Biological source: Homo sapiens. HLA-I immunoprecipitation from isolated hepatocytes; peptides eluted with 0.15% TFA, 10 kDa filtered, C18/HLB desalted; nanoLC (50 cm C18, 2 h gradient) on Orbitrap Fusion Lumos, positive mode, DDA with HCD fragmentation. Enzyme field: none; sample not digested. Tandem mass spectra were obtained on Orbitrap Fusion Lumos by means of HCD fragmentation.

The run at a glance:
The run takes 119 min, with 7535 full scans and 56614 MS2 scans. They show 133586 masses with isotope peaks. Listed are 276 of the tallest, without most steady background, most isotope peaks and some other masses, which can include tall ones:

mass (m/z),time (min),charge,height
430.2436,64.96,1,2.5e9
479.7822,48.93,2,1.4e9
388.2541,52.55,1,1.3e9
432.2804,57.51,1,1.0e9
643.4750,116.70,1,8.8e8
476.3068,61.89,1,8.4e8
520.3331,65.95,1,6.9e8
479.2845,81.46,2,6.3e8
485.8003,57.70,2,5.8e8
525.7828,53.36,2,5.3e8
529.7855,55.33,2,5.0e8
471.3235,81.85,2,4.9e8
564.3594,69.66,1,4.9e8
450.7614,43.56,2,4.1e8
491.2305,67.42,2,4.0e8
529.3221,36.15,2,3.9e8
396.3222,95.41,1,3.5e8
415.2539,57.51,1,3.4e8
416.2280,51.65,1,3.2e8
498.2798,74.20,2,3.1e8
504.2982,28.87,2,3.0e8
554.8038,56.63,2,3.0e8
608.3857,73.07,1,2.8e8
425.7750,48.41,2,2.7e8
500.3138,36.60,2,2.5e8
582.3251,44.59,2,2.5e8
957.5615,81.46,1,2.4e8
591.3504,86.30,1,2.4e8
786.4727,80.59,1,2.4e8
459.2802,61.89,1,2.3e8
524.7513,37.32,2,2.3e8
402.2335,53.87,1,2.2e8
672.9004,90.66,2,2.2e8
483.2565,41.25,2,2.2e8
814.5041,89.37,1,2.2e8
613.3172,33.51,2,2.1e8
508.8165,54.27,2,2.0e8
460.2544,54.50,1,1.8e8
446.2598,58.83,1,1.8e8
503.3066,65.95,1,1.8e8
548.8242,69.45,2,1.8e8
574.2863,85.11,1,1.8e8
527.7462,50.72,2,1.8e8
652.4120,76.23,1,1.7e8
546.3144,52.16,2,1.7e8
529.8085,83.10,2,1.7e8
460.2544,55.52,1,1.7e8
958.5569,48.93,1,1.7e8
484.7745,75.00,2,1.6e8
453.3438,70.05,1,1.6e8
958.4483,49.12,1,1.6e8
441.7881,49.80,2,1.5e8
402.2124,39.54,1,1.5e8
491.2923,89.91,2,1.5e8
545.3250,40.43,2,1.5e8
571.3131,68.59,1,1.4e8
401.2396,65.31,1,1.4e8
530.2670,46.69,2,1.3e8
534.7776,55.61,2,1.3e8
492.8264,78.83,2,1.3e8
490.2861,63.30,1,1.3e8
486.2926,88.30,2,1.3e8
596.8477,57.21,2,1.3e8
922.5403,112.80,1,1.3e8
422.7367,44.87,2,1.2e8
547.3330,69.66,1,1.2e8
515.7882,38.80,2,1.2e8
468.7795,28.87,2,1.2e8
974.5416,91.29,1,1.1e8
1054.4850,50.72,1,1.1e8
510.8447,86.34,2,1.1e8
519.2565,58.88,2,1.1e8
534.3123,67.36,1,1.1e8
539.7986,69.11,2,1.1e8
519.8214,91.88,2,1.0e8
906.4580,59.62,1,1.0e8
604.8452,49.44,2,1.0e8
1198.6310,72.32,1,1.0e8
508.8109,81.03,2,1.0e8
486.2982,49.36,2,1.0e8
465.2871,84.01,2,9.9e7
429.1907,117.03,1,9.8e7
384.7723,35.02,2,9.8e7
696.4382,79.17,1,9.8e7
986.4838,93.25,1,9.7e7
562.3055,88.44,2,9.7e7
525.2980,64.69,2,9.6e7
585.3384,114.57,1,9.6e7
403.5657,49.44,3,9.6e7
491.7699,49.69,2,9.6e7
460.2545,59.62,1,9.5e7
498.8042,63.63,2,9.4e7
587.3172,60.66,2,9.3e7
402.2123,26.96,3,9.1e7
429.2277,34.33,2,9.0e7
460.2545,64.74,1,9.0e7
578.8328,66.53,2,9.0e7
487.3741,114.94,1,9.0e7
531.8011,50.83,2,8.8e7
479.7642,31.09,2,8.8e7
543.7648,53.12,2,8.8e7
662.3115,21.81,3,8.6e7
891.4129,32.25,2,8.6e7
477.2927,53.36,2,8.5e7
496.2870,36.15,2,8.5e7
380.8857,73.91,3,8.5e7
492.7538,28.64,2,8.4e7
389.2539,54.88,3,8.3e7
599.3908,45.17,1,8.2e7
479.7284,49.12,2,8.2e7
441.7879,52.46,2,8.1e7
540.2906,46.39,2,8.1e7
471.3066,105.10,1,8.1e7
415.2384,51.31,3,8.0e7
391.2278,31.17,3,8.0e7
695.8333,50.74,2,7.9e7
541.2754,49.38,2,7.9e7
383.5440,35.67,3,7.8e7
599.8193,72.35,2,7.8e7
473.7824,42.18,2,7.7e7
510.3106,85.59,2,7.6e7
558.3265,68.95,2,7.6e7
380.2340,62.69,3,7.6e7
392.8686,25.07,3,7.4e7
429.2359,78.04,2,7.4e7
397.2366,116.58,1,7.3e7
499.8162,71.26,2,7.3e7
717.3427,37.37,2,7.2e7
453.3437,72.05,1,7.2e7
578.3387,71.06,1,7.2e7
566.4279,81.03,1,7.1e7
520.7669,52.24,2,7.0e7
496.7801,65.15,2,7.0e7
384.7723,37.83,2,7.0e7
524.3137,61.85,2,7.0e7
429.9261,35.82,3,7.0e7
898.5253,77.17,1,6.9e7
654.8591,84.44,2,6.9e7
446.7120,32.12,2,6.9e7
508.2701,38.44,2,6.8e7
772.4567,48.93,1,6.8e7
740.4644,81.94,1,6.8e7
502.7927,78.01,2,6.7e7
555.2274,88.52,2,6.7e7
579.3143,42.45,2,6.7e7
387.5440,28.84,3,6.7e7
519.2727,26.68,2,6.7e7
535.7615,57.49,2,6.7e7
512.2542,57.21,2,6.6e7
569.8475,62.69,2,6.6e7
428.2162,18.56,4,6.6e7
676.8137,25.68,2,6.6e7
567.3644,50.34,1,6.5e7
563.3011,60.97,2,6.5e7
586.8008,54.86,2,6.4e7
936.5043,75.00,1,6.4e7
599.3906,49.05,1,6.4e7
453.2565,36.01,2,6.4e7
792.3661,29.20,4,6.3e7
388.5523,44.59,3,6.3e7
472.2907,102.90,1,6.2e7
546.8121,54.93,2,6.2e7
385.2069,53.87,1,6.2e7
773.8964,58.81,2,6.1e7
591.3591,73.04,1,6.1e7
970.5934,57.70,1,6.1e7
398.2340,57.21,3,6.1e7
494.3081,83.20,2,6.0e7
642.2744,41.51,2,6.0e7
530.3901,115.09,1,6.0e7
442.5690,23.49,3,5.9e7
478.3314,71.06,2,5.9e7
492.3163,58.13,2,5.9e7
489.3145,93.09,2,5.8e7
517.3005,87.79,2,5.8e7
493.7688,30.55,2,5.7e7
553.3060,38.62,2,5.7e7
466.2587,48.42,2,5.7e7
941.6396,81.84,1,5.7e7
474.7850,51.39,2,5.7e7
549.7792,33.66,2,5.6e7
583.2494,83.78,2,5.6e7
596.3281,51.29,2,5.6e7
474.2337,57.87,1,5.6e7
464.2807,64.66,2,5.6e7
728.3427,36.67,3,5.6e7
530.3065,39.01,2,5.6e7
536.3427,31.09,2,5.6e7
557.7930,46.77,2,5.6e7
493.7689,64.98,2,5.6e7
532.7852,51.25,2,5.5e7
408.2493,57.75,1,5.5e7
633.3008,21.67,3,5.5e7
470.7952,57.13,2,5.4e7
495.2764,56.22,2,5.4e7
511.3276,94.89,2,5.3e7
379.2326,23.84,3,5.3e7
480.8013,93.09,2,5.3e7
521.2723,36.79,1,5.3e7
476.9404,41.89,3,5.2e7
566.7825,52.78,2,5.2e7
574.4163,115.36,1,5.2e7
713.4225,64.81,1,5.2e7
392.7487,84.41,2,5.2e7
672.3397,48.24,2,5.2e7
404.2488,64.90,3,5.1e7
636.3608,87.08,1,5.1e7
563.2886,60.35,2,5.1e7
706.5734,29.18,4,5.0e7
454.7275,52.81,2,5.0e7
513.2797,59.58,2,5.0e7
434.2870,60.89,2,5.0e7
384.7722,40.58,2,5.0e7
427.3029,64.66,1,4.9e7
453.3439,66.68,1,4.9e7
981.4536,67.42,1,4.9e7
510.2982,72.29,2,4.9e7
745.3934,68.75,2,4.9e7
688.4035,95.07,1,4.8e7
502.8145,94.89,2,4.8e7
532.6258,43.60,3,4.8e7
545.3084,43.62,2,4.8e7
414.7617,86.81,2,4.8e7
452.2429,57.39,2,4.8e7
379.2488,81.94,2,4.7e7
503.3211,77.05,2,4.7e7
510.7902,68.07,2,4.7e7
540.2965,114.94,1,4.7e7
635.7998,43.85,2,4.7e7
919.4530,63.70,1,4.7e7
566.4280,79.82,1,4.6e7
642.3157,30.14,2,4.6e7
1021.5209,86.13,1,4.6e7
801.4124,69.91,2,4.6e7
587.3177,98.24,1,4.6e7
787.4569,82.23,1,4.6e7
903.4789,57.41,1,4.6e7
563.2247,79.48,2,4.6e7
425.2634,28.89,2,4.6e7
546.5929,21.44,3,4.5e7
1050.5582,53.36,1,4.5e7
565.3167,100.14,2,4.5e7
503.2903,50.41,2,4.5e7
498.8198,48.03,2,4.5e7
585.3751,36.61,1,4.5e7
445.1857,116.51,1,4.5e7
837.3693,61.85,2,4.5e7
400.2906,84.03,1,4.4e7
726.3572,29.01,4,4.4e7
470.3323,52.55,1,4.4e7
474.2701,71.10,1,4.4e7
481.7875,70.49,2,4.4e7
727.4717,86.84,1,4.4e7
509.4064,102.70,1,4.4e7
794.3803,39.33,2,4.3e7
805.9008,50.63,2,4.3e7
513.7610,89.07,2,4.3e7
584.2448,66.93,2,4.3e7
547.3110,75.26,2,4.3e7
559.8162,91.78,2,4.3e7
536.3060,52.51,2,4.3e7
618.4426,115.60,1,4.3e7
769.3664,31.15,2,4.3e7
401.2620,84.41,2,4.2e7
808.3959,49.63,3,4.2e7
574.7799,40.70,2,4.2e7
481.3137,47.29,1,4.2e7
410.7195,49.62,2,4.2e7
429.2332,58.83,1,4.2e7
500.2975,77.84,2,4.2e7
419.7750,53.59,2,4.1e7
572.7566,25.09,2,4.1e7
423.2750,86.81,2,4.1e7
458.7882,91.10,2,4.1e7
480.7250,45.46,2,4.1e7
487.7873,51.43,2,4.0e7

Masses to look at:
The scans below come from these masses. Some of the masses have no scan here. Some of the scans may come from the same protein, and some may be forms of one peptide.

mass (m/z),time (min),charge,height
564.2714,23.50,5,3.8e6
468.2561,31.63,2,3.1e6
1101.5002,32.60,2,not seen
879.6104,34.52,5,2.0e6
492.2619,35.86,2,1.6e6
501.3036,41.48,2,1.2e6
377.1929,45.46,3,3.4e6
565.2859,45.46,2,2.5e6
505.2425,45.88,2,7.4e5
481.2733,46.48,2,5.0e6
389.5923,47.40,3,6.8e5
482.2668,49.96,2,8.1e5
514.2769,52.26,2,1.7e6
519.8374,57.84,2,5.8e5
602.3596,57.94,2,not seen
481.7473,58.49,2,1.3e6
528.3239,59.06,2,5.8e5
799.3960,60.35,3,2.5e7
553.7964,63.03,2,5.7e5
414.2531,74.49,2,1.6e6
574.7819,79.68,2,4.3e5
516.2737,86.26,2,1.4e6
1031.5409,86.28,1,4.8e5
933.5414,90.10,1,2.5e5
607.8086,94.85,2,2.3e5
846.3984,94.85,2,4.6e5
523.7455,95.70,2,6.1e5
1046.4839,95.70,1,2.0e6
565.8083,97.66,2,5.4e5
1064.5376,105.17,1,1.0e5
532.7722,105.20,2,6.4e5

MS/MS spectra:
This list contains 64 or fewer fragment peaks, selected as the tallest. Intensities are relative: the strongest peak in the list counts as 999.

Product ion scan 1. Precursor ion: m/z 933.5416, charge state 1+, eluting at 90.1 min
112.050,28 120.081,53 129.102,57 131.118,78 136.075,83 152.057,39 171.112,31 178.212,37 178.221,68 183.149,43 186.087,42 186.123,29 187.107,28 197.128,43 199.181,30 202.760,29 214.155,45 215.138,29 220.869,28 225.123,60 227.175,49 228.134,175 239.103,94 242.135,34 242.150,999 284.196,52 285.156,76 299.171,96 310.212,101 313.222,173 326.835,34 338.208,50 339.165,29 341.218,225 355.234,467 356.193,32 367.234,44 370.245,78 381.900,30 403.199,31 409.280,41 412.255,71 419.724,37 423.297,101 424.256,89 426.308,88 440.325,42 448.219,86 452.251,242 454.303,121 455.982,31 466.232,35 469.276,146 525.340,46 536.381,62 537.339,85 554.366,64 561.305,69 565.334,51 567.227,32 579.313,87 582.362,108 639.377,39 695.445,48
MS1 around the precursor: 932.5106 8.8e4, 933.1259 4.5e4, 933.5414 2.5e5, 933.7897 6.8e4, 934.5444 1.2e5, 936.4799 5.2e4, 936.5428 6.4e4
Assignments: 239.103 [y2]; 466.232 [y5]; 579.313 [y6]; 242.150 [b2]; 355.234 [b3]; 525.340 [b5]; 582.362 [b6]; 695.445 [b7]; 565.334 [b6-NH3]; 214.155 [a2]; 554.366 [a6]; 228.134 [internal LGG]; 284.196 [internal ILG]; 285.156 [internal GGLG]; 341.218 [internal ILGG]; 412.255 [internal QILG]; 136.075 [imm(Y)]
Peptide matches:
1. LQILGGLGY (confidence 99%)
Protein: Complex I assembly factor ACAD9, mitochondrial (ACAD9, Q9H845)

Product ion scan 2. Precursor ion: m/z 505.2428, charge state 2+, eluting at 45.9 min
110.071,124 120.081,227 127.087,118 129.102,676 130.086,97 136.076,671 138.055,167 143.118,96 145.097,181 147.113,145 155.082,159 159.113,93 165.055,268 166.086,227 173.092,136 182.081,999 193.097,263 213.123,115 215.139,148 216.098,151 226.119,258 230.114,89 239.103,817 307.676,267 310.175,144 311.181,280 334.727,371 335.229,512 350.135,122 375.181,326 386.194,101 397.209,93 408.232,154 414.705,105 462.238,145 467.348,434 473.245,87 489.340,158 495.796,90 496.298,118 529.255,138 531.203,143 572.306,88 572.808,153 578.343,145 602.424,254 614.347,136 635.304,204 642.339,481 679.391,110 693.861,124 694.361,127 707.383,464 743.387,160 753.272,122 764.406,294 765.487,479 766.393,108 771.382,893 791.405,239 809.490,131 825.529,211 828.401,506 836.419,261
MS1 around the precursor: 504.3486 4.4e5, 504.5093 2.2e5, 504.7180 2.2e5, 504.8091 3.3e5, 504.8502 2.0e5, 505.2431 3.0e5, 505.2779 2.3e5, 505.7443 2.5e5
Assignments: 182.081 [y1]; 239.103 [y2]; 635.304 [y6]; 791.405 [y7]; 375.181 [b3]; 529.255 [b5]; 642.339 [b6]; 771.382 [b7]; 386.194 [b7++]; 828.401 [b8]; 414.705 [b8++]; 350.135 [y3-H2O]; 155.082 [b2-CH4SO]; 311.181 [b3-CH4SO]; 578.343 [b6-CH4SO]; 707.383 [b7-CH4SO]; 764.406 [b8-CH4SO]; 614.347 [a6]; 743.387 [a7]; 473.245 [prec-CH4SO++]; 397.209 [internal PGLE]; 136.076 [imm(Y)]
Peptide matches:
1. AM(ox)RPGLEGY (confidence 99%)
Protein: DNA replication licensing factor MCM5 (MCM5, P33992)

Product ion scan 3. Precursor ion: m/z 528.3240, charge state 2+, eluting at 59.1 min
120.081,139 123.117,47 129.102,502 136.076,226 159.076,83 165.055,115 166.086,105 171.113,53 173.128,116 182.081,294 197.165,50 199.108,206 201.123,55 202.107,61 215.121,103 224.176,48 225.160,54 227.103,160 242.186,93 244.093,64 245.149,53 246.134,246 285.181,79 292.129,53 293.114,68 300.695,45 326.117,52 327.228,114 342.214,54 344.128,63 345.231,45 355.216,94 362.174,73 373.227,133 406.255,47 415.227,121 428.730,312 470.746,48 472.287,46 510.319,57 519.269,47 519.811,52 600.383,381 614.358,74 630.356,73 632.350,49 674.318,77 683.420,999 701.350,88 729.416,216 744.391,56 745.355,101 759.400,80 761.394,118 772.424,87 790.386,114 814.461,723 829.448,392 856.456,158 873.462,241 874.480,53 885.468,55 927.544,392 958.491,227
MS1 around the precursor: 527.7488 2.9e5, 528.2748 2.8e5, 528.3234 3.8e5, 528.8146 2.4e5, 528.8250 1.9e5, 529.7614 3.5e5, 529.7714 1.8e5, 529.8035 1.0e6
Assignments: 683.420 [y6]; 342.214 [y6++]; 814.461 [y7]; 927.544 [y8]; 242.186 [b2]; 373.227 [b3]; 224.176 [b2-H2O]; 225.160 [b2-NH3]; 355.216 [b3-H2O]; 345.231 [a3]; 519.811 [prec-NH3++]
Peptide matches:
1. KLMPGRIQL (confidence 80%)
Protein: RNA-binding protein 47 (RBM47, A0AV96), if the peptide is right

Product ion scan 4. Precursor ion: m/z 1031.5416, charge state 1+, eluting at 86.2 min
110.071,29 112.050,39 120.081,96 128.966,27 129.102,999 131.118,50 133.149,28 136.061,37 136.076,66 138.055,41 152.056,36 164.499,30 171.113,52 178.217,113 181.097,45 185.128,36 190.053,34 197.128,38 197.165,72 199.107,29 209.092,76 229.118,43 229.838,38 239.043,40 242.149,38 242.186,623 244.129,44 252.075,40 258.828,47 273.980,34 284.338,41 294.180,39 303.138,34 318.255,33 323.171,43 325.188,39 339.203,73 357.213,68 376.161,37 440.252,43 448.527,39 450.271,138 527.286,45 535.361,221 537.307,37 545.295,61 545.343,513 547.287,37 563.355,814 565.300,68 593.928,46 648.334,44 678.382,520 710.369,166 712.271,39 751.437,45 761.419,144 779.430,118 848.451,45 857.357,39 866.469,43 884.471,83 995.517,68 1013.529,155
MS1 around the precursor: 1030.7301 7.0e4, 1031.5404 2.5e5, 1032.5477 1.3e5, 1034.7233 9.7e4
Assignments: 710.369 [y6]; 209.092 [b2]; 450.271 [b4]; 563.355 [b5]; 678.382 [b6]; 779.430 [b7]; 866.469 [b8]; 545.343 [b5-H2O]; 761.419 [b7-H2O]; 848.451 [b8-H2O]; 181.097 [a2]; 294.180 [a3]; 535.361 [a5]; 751.437 [a7]; 1013.529 [prec-H2O]; 229.118 [internal LD]; 242.186 [internal LK]; 357.213 [internal KLD]; 120.081 [imm(F)]
Peptide matches:
1. (pyro)-QPLKLDTSF (confidence 99%)
Protein: Beclin-1 (BECN1, Q14457)

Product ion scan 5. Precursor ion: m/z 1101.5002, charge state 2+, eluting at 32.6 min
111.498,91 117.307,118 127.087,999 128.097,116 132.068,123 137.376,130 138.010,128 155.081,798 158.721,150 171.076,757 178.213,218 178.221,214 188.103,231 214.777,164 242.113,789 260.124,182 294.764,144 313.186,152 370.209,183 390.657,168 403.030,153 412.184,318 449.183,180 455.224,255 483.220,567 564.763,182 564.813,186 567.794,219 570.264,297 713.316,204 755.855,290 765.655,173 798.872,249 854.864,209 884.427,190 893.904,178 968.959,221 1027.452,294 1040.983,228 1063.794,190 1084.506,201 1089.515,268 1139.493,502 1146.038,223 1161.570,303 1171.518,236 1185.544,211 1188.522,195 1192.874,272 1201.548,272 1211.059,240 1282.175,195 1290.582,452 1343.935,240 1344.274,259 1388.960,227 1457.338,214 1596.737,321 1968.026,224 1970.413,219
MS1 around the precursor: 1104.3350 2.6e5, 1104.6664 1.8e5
Assignments: nothing assigned
Peptide matches: unknown

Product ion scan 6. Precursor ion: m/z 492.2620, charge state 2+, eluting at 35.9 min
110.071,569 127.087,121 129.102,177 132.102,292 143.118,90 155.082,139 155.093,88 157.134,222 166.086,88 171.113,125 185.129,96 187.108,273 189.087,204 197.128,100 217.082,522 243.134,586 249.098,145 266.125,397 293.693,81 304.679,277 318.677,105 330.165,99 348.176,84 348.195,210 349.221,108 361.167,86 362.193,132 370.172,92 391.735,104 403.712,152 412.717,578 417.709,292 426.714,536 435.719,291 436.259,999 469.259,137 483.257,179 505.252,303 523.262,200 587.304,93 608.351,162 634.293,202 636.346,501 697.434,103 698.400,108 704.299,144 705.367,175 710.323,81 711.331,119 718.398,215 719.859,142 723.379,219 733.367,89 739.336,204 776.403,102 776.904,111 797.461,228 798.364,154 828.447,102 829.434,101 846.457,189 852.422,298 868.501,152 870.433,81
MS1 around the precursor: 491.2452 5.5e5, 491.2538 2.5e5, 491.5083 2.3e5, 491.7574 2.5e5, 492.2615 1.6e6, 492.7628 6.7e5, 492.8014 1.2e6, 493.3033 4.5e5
Assignments: 132.102 [y1]; 348.176 [y3]; 718.398 [y6]; 846.457 [y7]; 266.125 [b2]; 523.262 [b4]; 636.346 [b5]; 318.677 [b5++]; 723.379 [b6]; 362.193 [b6++]; 852.422 [b7]; 426.714 [b7++]; 243.134 [y2-H2O]; 330.165 [y3-H2O]; 828.447 [y7-H2O]; 829.434 [y7-NH3]; 249.098 [b2-NH3]; 505.252 [b4-H2O]; 705.367 [b6-H2O]; 417.709 [b7-H2O++]; 608.351 [a5]; 483.257 [prec-H2O++]; 189.087 [internal SE-CO]; 217.082 [internal SE]; 110.071 [imm(H)]
Peptide matches:
1. HQKEISEL (confidence 99%)
Protein: GRIP and coiled-coil domain-containing protein 2 (GCC2, Q8IWJ2)

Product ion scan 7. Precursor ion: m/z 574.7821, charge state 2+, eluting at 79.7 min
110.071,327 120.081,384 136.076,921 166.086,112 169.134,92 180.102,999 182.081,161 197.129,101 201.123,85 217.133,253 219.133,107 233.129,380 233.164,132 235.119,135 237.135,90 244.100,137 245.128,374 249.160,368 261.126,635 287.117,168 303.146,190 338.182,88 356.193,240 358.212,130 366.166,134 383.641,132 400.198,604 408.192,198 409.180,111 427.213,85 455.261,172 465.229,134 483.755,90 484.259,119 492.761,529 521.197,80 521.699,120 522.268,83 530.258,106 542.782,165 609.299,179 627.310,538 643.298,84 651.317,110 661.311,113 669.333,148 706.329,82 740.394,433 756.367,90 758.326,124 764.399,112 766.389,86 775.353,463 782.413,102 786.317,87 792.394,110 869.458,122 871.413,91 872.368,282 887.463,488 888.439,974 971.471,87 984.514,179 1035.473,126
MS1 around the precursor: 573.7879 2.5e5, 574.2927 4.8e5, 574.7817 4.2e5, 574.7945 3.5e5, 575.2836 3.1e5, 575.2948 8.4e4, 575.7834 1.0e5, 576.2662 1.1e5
Assignments: 166.086 [y1]; 303.146 [y2]; 400.198 [y3]; 661.311 [y5]; 775.353 [y6]; 888.439 [y7]; 1035.473 [y8]; 261.126 [b2]; 758.326 [y6-NH3]; 871.413 [y7-NH3]; 971.471 [y8-CH4SO]; 197.129 [b2-CH4SO]; 542.782 [prec-CH4SO++]; 110.071 [imm(H)]; 120.081 [imm(F)]
Peptide matches:
1. IM(ox)INFNPHF (confidence 99%)
Protein: Neuropilin-1 (NRP1, O14786)
Likely also present: YPFIGDVHSL/2 at m/z 574.29, with 219.133 [y2]; 356.193 [y3]; 408.192 [b3]; 455.261 [y4]; 627.310 [y6]; 740.394 [y7]; 792.394 [b7]; 887.463 [y8]; 984.514 [y9]

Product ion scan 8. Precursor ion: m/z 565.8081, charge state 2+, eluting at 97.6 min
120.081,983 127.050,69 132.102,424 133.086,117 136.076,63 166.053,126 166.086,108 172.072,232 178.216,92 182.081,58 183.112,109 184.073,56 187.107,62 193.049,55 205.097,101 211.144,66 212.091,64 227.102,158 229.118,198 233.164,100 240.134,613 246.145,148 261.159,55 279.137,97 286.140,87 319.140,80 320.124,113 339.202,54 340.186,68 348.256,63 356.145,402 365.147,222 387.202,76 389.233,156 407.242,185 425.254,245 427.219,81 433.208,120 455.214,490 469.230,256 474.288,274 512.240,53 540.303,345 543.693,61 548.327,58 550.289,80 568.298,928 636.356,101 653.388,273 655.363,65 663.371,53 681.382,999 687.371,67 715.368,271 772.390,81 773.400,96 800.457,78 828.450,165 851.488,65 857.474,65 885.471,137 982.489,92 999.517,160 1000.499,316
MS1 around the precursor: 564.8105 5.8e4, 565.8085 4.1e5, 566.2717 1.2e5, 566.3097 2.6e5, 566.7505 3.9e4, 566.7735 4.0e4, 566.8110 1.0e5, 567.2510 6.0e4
Assignments: 132.102 [y1]; 246.145 [y2]; 211.144 [b2]; 340.186 [b3]; 469.230 [b4]; 568.298 [b5]; 681.382 [b6]; 828.450 [b7]; 885.471 [b8]; 999.517 [b9]; 229.118 [y2-NH3]; 286.140 [y3-NH3]; 433.208 [y4-NH3]; 1000.499 [y9-NH3]; 550.289 [b5-H2O]; 663.371 [b6-H2O]; 982.489 [b9-NH3]; 540.303 [a5]; 653.388 [a6]; 800.457 [a7]; 857.474 [a8]; 172.072 [internal GN]; 205.097 [internal FG]; 227.102 [internal PE]; 233.164 [internal LF-CO]; 261.159 [internal LF]; 319.140 [internal FGN]; 356.145 [internal PEE]; 455.214 [internal PEEV]; 715.368 [internal PEEVLF]; 120.081 [imm(F)]
Peptide matches:
1. LPEEVLFGNL (confidence 99%)
Protein: Cell cycle and apoptosis regulator protein 2 (CCAR2, Q8N163)

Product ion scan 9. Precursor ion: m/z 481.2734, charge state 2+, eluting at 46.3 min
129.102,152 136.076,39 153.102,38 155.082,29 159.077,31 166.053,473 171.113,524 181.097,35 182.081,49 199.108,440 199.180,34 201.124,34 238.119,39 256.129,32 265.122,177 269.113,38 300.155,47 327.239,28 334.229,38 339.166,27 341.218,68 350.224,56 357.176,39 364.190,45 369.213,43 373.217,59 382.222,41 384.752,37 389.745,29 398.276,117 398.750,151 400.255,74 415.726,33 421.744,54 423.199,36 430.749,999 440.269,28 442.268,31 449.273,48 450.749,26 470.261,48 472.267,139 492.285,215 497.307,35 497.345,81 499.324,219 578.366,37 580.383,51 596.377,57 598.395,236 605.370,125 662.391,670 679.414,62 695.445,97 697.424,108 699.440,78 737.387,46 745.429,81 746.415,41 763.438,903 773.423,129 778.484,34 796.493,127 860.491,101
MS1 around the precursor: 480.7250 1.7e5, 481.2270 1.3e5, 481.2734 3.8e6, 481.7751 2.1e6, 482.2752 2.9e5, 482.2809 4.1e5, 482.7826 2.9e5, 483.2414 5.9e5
Assignments: 166.053 [y1]; 265.122 [y2]; 364.190 [y3]; 492.285 [y4]; 605.370 [y5]; 662.391 [y6]; 763.438 [y7]; 382.222 [y7++]; 860.491 [y8]; 430.749 [y8++]; 199.108 [b2]; 300.155 [b3]; 357.176 [b4]; 470.261 [b5]; 697.424 [b7]; 796.493 [b8]; 398.750 [b8++]; 201.124 [y2-CH4SO]; 598.395 [y6-CH4SO]; 699.440 [y7-CH4SO]; 745.429 [y7-H2O]; 746.415 [y7-NH3]; 350.224 [y7-CH4SO++]; 373.217 [y7-H2O++]; 421.744 [y8-H2O++]; 181.097 [b2-H2O]; 339.166 [b4-H2O]; 679.414 [b7-H2O]; 778.484 [b8-H2O]; 389.745 [b8-H2O++]; 171.113 [a2]; 442.268 [a5]; 449.273 [prec-CH4SO++]; 472.267 [prec-H2O++]; 159.077 [internal TG]; 238.119 [internal PTG-H2O]; 256.129 [internal PTG]; 327.239 [internal KVV]; 369.213 [internal PTGI]; 398.276 [internal GIKV]; 400.255 [internal TGIK]; 497.307 [internal PTGIK]; 596.377 [internal PTGIKV]
Peptide matches:
1. TPTGIKVVM(ox) (confidence 99%)
Protein: Trafficking protein particle complex subunit 1 (TRAPPC1, Q9Y5R8)

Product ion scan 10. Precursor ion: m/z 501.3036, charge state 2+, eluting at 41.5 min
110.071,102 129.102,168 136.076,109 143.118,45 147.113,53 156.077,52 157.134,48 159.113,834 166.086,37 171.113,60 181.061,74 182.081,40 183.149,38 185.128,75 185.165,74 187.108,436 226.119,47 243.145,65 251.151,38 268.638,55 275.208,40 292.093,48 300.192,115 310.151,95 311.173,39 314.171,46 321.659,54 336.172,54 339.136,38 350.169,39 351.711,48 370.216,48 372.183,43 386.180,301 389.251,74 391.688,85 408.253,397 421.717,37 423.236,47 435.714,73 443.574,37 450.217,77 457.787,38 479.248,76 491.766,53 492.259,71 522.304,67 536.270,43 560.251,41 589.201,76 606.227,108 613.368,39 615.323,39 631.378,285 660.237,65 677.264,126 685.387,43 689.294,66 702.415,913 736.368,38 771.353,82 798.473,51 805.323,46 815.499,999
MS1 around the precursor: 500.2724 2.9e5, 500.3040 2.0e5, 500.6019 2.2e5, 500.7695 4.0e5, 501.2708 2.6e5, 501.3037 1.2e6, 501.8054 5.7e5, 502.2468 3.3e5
Assignments: 147.113 [y1]; 275.208 [y2]; 389.251 [y3]; 631.378 [y5]; 702.415 [y6]; 351.711 [y6++]; 815.499 [y7]; 408.253 [y7++]; 457.787 [y8++]; 187.108 [b2]; 300.192 [b3]; 129.102 [y1-H2O]; 685.387 [y6-NH3]; 798.473 [y7-NH3]; 159.113 [a2]; 157.134 [internal IA-CO]; 185.128 [internal IA]; 243.145 [internal NK]; 314.171 [internal IAE]
Peptide matches:
1. SVIAELNKK (confidence 99%)
Protein: Colorectal mutant cancer protein (MCC, P23508)

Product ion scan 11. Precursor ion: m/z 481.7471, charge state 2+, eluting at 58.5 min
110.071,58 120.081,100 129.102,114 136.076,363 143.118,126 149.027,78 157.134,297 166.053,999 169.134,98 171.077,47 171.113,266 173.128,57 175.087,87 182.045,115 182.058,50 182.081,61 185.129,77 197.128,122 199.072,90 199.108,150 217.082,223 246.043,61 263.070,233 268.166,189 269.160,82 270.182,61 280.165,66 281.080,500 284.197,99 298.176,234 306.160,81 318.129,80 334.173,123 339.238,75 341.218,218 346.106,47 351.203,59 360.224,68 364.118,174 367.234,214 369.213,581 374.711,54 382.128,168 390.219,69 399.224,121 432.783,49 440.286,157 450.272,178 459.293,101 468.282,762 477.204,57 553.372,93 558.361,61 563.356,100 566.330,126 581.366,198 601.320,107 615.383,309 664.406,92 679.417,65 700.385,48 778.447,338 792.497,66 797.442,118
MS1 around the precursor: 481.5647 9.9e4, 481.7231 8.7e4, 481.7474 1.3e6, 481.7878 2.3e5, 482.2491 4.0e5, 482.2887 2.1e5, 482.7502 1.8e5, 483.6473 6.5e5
Assignments: 166.053 [y1]; 197.128 [b2]; 298.176 [b3]; 399.224 [b4]; 601.320 [b6]; 700.385 [b7]; 797.442 [b8]; 199.108 [y2-CH4SO]; 280.165 [b3-H2O]; 169.134 [a2]; 270.182 [a3]
Peptide matches:
1. VPTTTTVPM(ox) (confidence 85%)
Protein: Hepatitis A virus cellular receptor 1 (HAVCR1, Q96D42)

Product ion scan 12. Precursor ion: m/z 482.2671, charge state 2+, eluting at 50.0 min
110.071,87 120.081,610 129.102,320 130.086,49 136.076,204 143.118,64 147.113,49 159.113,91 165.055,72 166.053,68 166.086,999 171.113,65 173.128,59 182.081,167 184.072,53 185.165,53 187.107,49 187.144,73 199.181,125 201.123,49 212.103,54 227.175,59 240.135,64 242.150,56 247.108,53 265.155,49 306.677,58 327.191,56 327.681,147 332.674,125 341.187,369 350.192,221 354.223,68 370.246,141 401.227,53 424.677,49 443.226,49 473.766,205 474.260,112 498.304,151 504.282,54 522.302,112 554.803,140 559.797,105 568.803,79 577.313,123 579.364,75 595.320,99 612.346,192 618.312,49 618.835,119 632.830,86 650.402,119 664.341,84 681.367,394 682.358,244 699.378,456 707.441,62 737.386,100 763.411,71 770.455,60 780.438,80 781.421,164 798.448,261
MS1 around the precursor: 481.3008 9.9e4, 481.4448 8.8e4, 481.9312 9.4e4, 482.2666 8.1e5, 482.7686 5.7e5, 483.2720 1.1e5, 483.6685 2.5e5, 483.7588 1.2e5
Assignments: 166.086 [y1]; 265.155 [y2]; 370.246 [b3]; 498.304 [b4]; 612.346 [b5]; 306.677 [b5++]; 699.378 [b6]; 350.192 [b6++]; 798.448 [b7]; 240.135 [b2-NH3]; 595.320 [b5-NH3]; 681.367 [b6-H2O]; 682.358 [b6-NH3]; 341.187 [b6-H2O++]; 780.438 [b7-H2O]; 781.421 [b7-NH3]; 770.455 [a7]; 159.113 [internal SV-CO]; 187.107 [internal SV]; 242.150 [internal QI]; 443.226 [internal IQNS]; 120.081 [imm(F)]
Peptide matches:
1. KQIQNSVF (confidence 98%)
Protein: Nuclear factor of activated T-cells 5 (NFAT5, O94916)

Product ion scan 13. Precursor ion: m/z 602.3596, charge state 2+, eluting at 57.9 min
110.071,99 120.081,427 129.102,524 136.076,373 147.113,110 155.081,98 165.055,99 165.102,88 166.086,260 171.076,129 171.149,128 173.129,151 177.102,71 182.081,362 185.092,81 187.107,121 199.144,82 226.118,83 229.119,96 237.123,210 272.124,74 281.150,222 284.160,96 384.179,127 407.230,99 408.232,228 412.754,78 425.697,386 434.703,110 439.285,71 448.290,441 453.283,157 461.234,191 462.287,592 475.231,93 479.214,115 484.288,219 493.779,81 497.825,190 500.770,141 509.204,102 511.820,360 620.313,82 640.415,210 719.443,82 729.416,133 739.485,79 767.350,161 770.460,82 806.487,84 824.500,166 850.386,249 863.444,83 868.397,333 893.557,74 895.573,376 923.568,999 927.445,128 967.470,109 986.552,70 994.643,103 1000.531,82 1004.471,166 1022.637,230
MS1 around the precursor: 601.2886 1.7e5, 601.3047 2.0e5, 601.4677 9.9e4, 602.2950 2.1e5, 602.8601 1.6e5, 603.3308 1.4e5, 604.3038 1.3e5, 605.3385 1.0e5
Assignments: 182.081 [y1]; 281.150 [y2]; 640.415 [b5]; 824.500 [b7]; 412.754 [b7++]; 923.568 [b8]; 462.287 [b8++]; 1022.637 [b9]; 511.820 [b9++]; 806.487 [b7-H2O]; 453.283 [b8-H2O++]; 895.573 [a8]; 994.643 [a9]; 284.160 [internal PSV]; 136.076 [imm(Y)]
Peptide matches:
1. KLREIPSVVY (confidence 90%)
Protein: Leucine-rich repeat protein SHOC-2 (SHOC2, Q9UQ13)

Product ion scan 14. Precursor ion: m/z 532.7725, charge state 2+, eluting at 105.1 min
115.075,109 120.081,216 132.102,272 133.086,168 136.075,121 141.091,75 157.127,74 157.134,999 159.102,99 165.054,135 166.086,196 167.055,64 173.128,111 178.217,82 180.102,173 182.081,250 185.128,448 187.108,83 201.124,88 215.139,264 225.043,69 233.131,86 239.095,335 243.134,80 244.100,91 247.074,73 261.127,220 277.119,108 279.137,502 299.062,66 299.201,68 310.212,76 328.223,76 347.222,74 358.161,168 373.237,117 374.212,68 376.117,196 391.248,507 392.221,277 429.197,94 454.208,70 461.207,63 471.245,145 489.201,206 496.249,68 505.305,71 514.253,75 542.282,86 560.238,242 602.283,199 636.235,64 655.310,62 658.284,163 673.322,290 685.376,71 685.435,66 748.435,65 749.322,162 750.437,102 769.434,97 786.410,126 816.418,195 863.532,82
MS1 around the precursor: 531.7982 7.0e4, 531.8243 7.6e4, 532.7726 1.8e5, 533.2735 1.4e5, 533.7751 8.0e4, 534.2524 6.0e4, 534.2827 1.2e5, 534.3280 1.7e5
Assignments: 132.102 [y1]; 279.137 [y2]; 392.221 [y3]; 505.305 [y4]; 185.128 [b2]; 560.238 [b5]; 673.322 [b6]; 786.410 [b7]; 215.139 [y2-CH4SO]; 261.127 [y2-H2O]; 328.223 [y3-CH4SO]; 374.212 [y3-H2O]; 685.376 [y6-CH4SO]; 816.418 [y7-CH4SO]; 655.310 [b6-H2O]; 157.134 [a2]; 358.161 [internal DEI]; 376.117 [internal MDE]; 471.245 [internal DEIL]; 489.201 [internal LMDE]
Peptide matches:
1. ALMDEILM(ox)L (confidence 85%)

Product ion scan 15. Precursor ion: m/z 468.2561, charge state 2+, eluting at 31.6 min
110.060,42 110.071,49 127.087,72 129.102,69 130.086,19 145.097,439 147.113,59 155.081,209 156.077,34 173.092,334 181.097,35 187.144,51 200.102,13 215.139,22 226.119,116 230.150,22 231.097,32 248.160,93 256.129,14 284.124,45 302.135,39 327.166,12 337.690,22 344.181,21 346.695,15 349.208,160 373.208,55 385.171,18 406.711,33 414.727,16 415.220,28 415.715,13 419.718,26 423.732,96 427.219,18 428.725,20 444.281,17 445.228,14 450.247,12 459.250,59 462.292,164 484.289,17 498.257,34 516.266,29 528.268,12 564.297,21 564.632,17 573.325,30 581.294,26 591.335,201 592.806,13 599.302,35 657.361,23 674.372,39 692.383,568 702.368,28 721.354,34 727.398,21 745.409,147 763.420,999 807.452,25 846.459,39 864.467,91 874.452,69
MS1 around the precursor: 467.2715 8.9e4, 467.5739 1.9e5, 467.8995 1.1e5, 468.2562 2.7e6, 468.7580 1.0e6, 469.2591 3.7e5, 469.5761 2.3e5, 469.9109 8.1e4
Assignments: 147.113 [y1]; 248.160 [y2]; 349.208 [y3]; 462.292 [y4]; 591.335 [y5]; 692.383 [y6]; 346.695 [y6++]; 763.420 [y7]; 864.467 [y8]; 173.092 [b2]; 129.102 [y1-H2O]; 130.086 [y1-NH3]; 230.150 [y2-H2O]; 444.281 [y4-H2O]; 573.325 [y5-H2O]; 674.372 [y6-H2O]; 337.690 [y6-H2O++]; 745.409 [y7-H2O]; 373.208 [y7-H2O++]; 846.459 [y8-H2O]; 423.732 [y8-H2O++]; 155.081 [b2-H2O]; 226.119 [b3-H2O]; 327.166 [b4-H2O]; 145.097 [a2]; 459.250 [prec-H2O++]; 187.144 [internal LT-CO]; 215.139 [internal LT]; 231.097 [internal TE]; 284.124 [internal ATE-H2O]; 302.135 [internal ATE]; 344.181 [internal TEL]; 415.220 [internal ATEL]; 445.228 [internal TELT]
Peptide matches:
1. ATATELTTK (confidence 99%)
Protein: E3 ubiquitin-protein ligase makorin-1 (MKRN1, Q9UHC7) (or a close relative)

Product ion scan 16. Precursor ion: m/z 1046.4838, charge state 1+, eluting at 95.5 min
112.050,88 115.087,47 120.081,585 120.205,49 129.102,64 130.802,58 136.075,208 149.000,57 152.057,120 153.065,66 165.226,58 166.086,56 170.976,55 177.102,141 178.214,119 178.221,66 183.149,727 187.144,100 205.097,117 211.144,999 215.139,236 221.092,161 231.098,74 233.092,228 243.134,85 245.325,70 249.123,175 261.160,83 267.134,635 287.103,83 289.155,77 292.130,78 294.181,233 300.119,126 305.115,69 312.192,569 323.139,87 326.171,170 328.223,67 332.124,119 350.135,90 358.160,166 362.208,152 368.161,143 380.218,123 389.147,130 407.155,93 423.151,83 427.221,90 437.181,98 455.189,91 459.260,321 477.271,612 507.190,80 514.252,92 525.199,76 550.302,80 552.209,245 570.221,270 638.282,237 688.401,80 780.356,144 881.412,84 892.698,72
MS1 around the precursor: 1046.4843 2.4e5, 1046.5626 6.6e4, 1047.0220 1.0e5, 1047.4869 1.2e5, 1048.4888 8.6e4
Assignments: 166.086 [y1]; 267.134 [y2]; 380.218 [y3]; 477.271 [y4]; 221.092 [b2]; 368.161 [b3]; 455.189 [b4]; 570.221 [b5]; 780.356 [b7]; 881.412 [b8]; 249.123 [y2-H2O]; 362.208 [y3-H2O]; 459.260 [y4-H2O]; 437.181 [b4-H2O]; 552.209 [b5-H2O]; 292.130 [internal GFS]; 294.181 [internal PLT-H2O]; 300.119 [internal SDP]; 312.192 [internal PLT]; 326.171 [internal DPL]; 332.124 [internal FSD-H2O]; 350.135 [internal FSD]; 407.155 [internal GFSD]; 427.221 [internal DPLT]; 120.081 [imm(F)]; 136.075 [imm(Y)]
Peptide matches:
1. YGFSDPLTF (confidence 99%)
Protein: Phosphatidylinositol 3-kinase regulatory subunit gamma (PIK3R3, Q92569) (or a close relative)

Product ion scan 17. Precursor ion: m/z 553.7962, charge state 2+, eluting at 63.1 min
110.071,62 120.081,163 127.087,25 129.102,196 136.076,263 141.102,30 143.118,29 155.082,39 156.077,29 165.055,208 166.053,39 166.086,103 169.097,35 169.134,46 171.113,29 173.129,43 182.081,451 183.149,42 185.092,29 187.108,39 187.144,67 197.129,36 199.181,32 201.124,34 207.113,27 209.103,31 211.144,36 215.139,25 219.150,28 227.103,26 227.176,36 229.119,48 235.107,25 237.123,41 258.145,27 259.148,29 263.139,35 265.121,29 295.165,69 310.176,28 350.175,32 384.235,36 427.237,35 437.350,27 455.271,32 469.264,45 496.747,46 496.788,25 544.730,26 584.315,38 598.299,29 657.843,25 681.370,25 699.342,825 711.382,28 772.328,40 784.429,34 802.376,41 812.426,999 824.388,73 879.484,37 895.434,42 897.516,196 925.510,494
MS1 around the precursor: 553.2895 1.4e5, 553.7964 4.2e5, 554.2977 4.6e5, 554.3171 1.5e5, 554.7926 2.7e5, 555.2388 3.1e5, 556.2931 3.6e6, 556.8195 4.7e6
Assignments: 182.081 [y1]; 295.165 [y2]; 384.235 [b3]; 455.271 [b4]; 584.315 [b5]; 699.342 [b6]; 350.175 [b6++]; 812.426 [b7]; 925.510 [b8]; 784.429 [a7]; 897.516 [a8]; 199.181 [internal LL-CO]; 201.124 [internal DL-CO]; 227.176 [internal LL]; 229.119 [internal DL]; 136.076 [imm(Y)]
Peptide matches:
1. RVQAEDLLY (confidence 99%)
Protein: Phosphatidylinositol 3-kinase regulatory subunit gamma (PIK3R3, Q92569)

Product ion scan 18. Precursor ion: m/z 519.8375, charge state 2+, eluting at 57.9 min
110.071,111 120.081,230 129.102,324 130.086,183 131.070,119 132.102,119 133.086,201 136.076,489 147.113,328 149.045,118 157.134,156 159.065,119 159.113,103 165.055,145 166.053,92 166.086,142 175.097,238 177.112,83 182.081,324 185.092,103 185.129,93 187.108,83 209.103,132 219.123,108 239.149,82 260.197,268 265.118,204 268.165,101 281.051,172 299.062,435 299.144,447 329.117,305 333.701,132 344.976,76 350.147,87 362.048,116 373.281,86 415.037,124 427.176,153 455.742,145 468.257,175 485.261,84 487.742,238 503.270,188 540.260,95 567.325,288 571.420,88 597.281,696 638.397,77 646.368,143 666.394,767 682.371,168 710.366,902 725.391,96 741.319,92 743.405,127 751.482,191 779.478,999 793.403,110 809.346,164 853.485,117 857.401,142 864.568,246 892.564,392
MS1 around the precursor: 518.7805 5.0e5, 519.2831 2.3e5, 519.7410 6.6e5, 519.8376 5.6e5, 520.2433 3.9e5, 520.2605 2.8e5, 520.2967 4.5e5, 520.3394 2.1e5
Assignments: 147.113 [y1]; 260.197 [y2]; 373.281 [y3]; 571.420 [y5]; 468.257 [b4]; 567.325 [b5]; 666.394 [b6]; 333.701 [b6++]; 779.478 [b7]; 892.564 [b8]; 129.102 [y1-H2O]; 130.086 [y1-NH3]; 239.149 [b2-NH3]; 638.397 [a6]; 751.482 [a7]; 864.568 [a8]
Peptide matches:
1. RVPDVVLIK (confidence 99%)
Protein: 60S ribosomal export protein NMD3 (NMD3, Q96D46)

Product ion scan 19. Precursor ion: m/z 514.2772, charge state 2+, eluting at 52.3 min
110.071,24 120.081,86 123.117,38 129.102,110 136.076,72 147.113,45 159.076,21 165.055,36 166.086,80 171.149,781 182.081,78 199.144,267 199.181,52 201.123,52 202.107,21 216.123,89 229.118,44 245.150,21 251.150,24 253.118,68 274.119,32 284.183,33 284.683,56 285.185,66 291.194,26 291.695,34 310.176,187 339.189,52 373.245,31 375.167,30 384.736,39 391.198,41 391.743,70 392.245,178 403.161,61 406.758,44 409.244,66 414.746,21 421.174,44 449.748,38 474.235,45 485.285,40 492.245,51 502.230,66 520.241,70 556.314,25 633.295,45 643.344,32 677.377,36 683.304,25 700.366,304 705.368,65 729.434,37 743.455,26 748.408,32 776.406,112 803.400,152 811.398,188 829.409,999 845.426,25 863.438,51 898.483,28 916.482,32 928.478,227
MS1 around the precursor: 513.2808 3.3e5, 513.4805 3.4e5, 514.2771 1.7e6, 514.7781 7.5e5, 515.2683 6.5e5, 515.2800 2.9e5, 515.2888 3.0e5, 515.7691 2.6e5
Assignments: 147.113 [y1]; 310.176 [y2]; 409.244 [y3]; 556.314 [y4]; 643.344 [y5]; 700.366 [y6]; 829.409 [y7]; 928.478 [y8]; 199.144 [b2]; 129.102 [y1-H2O]; 811.398 [y7-H2O]; 171.149 [a2]; 201.123 [internal VE-CO]; 229.118 [internal VE]; 391.198 [internal GSFV]; 421.174 [internal EGSF]; 120.081 [imm(F)]; 136.076 [imm(Y)]
Peptide matches:
1. VVEGSFVYK (confidence 99%)
Protein: Rab GDP dissociation inhibitor alpha (GDI1, P31150)

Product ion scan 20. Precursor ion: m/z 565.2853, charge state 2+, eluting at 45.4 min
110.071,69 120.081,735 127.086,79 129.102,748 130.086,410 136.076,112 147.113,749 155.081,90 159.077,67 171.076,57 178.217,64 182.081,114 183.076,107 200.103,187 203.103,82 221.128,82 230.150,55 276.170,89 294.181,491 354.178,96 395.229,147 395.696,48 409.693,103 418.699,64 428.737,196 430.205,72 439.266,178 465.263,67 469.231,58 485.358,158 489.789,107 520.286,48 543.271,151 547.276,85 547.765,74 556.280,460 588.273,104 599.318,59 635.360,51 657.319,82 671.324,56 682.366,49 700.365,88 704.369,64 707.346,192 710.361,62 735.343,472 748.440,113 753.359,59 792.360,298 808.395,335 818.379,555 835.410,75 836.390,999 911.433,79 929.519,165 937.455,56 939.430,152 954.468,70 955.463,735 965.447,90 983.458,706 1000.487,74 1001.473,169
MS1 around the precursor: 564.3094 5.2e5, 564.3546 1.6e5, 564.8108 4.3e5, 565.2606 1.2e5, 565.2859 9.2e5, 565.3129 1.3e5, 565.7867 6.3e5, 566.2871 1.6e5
Assignments: 147.113 [y1]; 294.181 [y2]; 395.229 [y3]; 599.318 [y5]; 700.365 [y6]; 428.737 [y7++]; 159.077 [b2]; 430.205 [b4]; 588.273 [b6]; 735.343 [b7]; 836.390 [b8]; 418.699 [b8++]; 983.458 [b9]; 129.102 [y1-H2O]; 130.086 [y1-NH3]; 276.170 [y2-H2O]; 954.468 [y8-NH3]; 818.379 [b8-H2O]; 409.693 [b8-H2O++]; 965.447 [b9-H2O]; 707.346 [a7]; 808.395 [a8]; 955.463 [a9]; 556.280 [prec-H2O++]; 120.081 [imm(F)]
Peptide matches:
1. GTDRTGFTFK (confidence 99%)
Protein: DNA replication licensing factor MCM5 (MCM5, P33992)

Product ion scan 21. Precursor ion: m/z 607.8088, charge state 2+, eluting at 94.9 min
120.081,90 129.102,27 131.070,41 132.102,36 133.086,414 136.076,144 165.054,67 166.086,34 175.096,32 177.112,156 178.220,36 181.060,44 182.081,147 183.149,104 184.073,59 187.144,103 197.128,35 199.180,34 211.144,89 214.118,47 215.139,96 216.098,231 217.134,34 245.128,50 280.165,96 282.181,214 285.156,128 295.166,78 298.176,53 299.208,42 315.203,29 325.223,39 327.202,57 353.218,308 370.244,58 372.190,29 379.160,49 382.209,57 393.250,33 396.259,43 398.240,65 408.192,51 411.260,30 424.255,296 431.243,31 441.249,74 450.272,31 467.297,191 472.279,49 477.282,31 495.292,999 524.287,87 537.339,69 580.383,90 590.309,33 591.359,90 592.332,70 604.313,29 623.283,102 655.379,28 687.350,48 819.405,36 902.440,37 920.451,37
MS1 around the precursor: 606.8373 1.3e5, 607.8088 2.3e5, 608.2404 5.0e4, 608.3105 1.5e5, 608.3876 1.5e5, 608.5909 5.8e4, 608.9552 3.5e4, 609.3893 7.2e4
Assignments: 182.081 [y1]; 295.166 [y2]; 592.332 [y5]; 216.098 [b2]; 379.160 [b3]; 623.283 [b5]; 819.405 [b7]; 920.451 [b8]; 902.440 [b8-H2O]; 120.081 [imm(F)]; 136.076 [imm(Y)]
Peptide matches:
1. SQYPFPVTLY (confidence 99%)
Protein: Rab GTPase-activating protein 1-like (RABGAP1L, Q5R372)

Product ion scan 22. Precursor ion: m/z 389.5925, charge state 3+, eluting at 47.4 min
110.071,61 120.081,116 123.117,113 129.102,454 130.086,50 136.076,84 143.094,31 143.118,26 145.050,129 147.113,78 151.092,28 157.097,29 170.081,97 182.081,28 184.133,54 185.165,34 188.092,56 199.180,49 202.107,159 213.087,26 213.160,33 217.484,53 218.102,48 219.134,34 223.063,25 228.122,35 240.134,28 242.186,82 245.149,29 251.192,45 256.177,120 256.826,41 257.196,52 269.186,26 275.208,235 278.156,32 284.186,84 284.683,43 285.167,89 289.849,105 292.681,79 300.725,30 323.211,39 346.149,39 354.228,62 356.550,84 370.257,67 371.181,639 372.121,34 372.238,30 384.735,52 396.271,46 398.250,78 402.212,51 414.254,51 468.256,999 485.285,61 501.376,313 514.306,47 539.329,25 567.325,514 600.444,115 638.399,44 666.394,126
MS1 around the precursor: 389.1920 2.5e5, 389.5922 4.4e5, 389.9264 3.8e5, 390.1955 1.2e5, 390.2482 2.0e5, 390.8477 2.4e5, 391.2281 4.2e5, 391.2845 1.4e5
Compared with scan 18, this peptide measures about 128.10 Da heavier. Shared peaks include scan 18's b4, b5, b6 and y1. Shifted by that mass: that scan's y3 to 501.376 (y4 here).
Assignments: 147.113 [y1]; 275.208 [y2]; 501.376 [y4]; 251.192 [y4++]; 600.444 [y5]; 300.725 [y5++]; 256.177 [b2]; 468.256 [b4]; 567.325 [b5]; 666.394 [b6]; 129.102 [y1-H2O]; 130.086 [y1-NH3]; 257.196 [y2-H2O]; 120.081 [b2-NH3++]; 539.329 [a5]; 638.399 [a6]; 185.165 [internal VL-CO]; 213.087 [internal PD]; 213.160 [internal VL]; 242.186 [internal IK]
Peptide matches:
1. RVPDVVLIKK (confidence 99%)
Protein: 60S ribosomal export protein NMD3 (NMD3, Q96D46)

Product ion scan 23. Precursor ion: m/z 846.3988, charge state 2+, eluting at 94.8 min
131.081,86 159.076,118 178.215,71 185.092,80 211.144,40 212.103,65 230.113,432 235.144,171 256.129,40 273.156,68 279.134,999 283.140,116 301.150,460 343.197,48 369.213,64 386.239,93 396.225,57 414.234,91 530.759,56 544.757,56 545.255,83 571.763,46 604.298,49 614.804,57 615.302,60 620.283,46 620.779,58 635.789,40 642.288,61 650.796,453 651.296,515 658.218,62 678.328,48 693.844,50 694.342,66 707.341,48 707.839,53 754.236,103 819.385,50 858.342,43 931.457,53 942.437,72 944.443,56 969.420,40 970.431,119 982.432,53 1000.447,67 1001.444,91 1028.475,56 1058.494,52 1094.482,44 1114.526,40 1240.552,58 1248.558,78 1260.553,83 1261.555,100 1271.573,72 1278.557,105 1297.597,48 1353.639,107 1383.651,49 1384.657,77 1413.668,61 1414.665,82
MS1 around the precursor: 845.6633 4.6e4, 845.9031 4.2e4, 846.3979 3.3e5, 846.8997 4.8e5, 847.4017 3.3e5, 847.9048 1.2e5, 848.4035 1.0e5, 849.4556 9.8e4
Assignments: nothing assigned
Peptide matches: unknown

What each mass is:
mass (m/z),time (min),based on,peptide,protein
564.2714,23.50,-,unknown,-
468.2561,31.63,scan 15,ATATELTTK,MKRN1 (or a close relative)
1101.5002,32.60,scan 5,unknown,-
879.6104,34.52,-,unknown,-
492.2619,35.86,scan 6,HQKEISEL,GCC2
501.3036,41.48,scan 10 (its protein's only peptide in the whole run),SVIAELNKK,MCC (rests on one peptide)
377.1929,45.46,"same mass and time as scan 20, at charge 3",GTDRTGFTFK,MCM5
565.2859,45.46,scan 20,GTDRTGFTFK,MCM5
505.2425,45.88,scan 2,AM(ox)RPGLEGY,MCM5
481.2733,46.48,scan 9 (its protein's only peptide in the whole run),TPTGIKVVM(ox),TRAPPC1 (rests on one peptide)
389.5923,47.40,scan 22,RVPDVVLIKK,NMD3
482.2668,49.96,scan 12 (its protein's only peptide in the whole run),KQIQNSVF,NFAT5 (rests on one peptide)
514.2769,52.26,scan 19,VVEGSFVYK,GDI1
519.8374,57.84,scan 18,RVPDVVLIK,NMD3
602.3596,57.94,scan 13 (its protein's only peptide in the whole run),KLREIPSVVY,SHOC2 (rests on one peptide)
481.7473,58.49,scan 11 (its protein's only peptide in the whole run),VPTTTTVPM(ox),HAVCR1 (rests on one peptide)
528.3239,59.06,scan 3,KLMPGRIQL (uncertain),"RBM47, if the peptide is right"
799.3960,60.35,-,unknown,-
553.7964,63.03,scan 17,RVQAEDLLY,PIK3R3
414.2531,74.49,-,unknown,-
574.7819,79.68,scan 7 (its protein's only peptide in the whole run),IM(ox)INFNPHF,NRP1 (rests on one peptide)
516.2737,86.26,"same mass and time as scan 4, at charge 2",(pyro)-QPLKLDTSF,BECN1
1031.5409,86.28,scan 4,(pyro)-QPLKLDTSF,BECN1
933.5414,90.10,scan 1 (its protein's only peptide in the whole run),LQILGGLGY,ACAD9 (rests on one peptide)
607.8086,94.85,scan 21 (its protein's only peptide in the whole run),SQYPFPVTLY,RABGAP1L (rests on one peptide)
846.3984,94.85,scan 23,unknown,-
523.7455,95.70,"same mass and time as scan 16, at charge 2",YGFSDPLTF,PIK3R3 (or a close relative)
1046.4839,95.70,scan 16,YGFSDPLTF,PIK3R3 (or a close relative)
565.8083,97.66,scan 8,LPEEVLFGNL,CCAR2
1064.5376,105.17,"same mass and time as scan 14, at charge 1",ALMDEILM(ox)L,-
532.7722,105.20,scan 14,ALMDEILM(ox)L,-

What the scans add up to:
- Scans 2 and 20: 2 peptides of DNA replication licensing factor MCM5 (MCM5, P33992). These scans cover residues 45-54 and 183-191 of its 734 residues.
- Scans 16 and 17: 2 peptides of Phosphatidylinositol 3-kinase regulatory subunit gamma (PIK3R3, Q92569). These scans cover residues 122-130 and 365-373 of its 461 residues. 1 of the peptides could also come from a close relative.
- Scans 18 and 22: 2 peptides of 60S ribosomal export protein NMD3 (NMD3, Q96D46). These scans cover residues 397-406 of its 503 residues.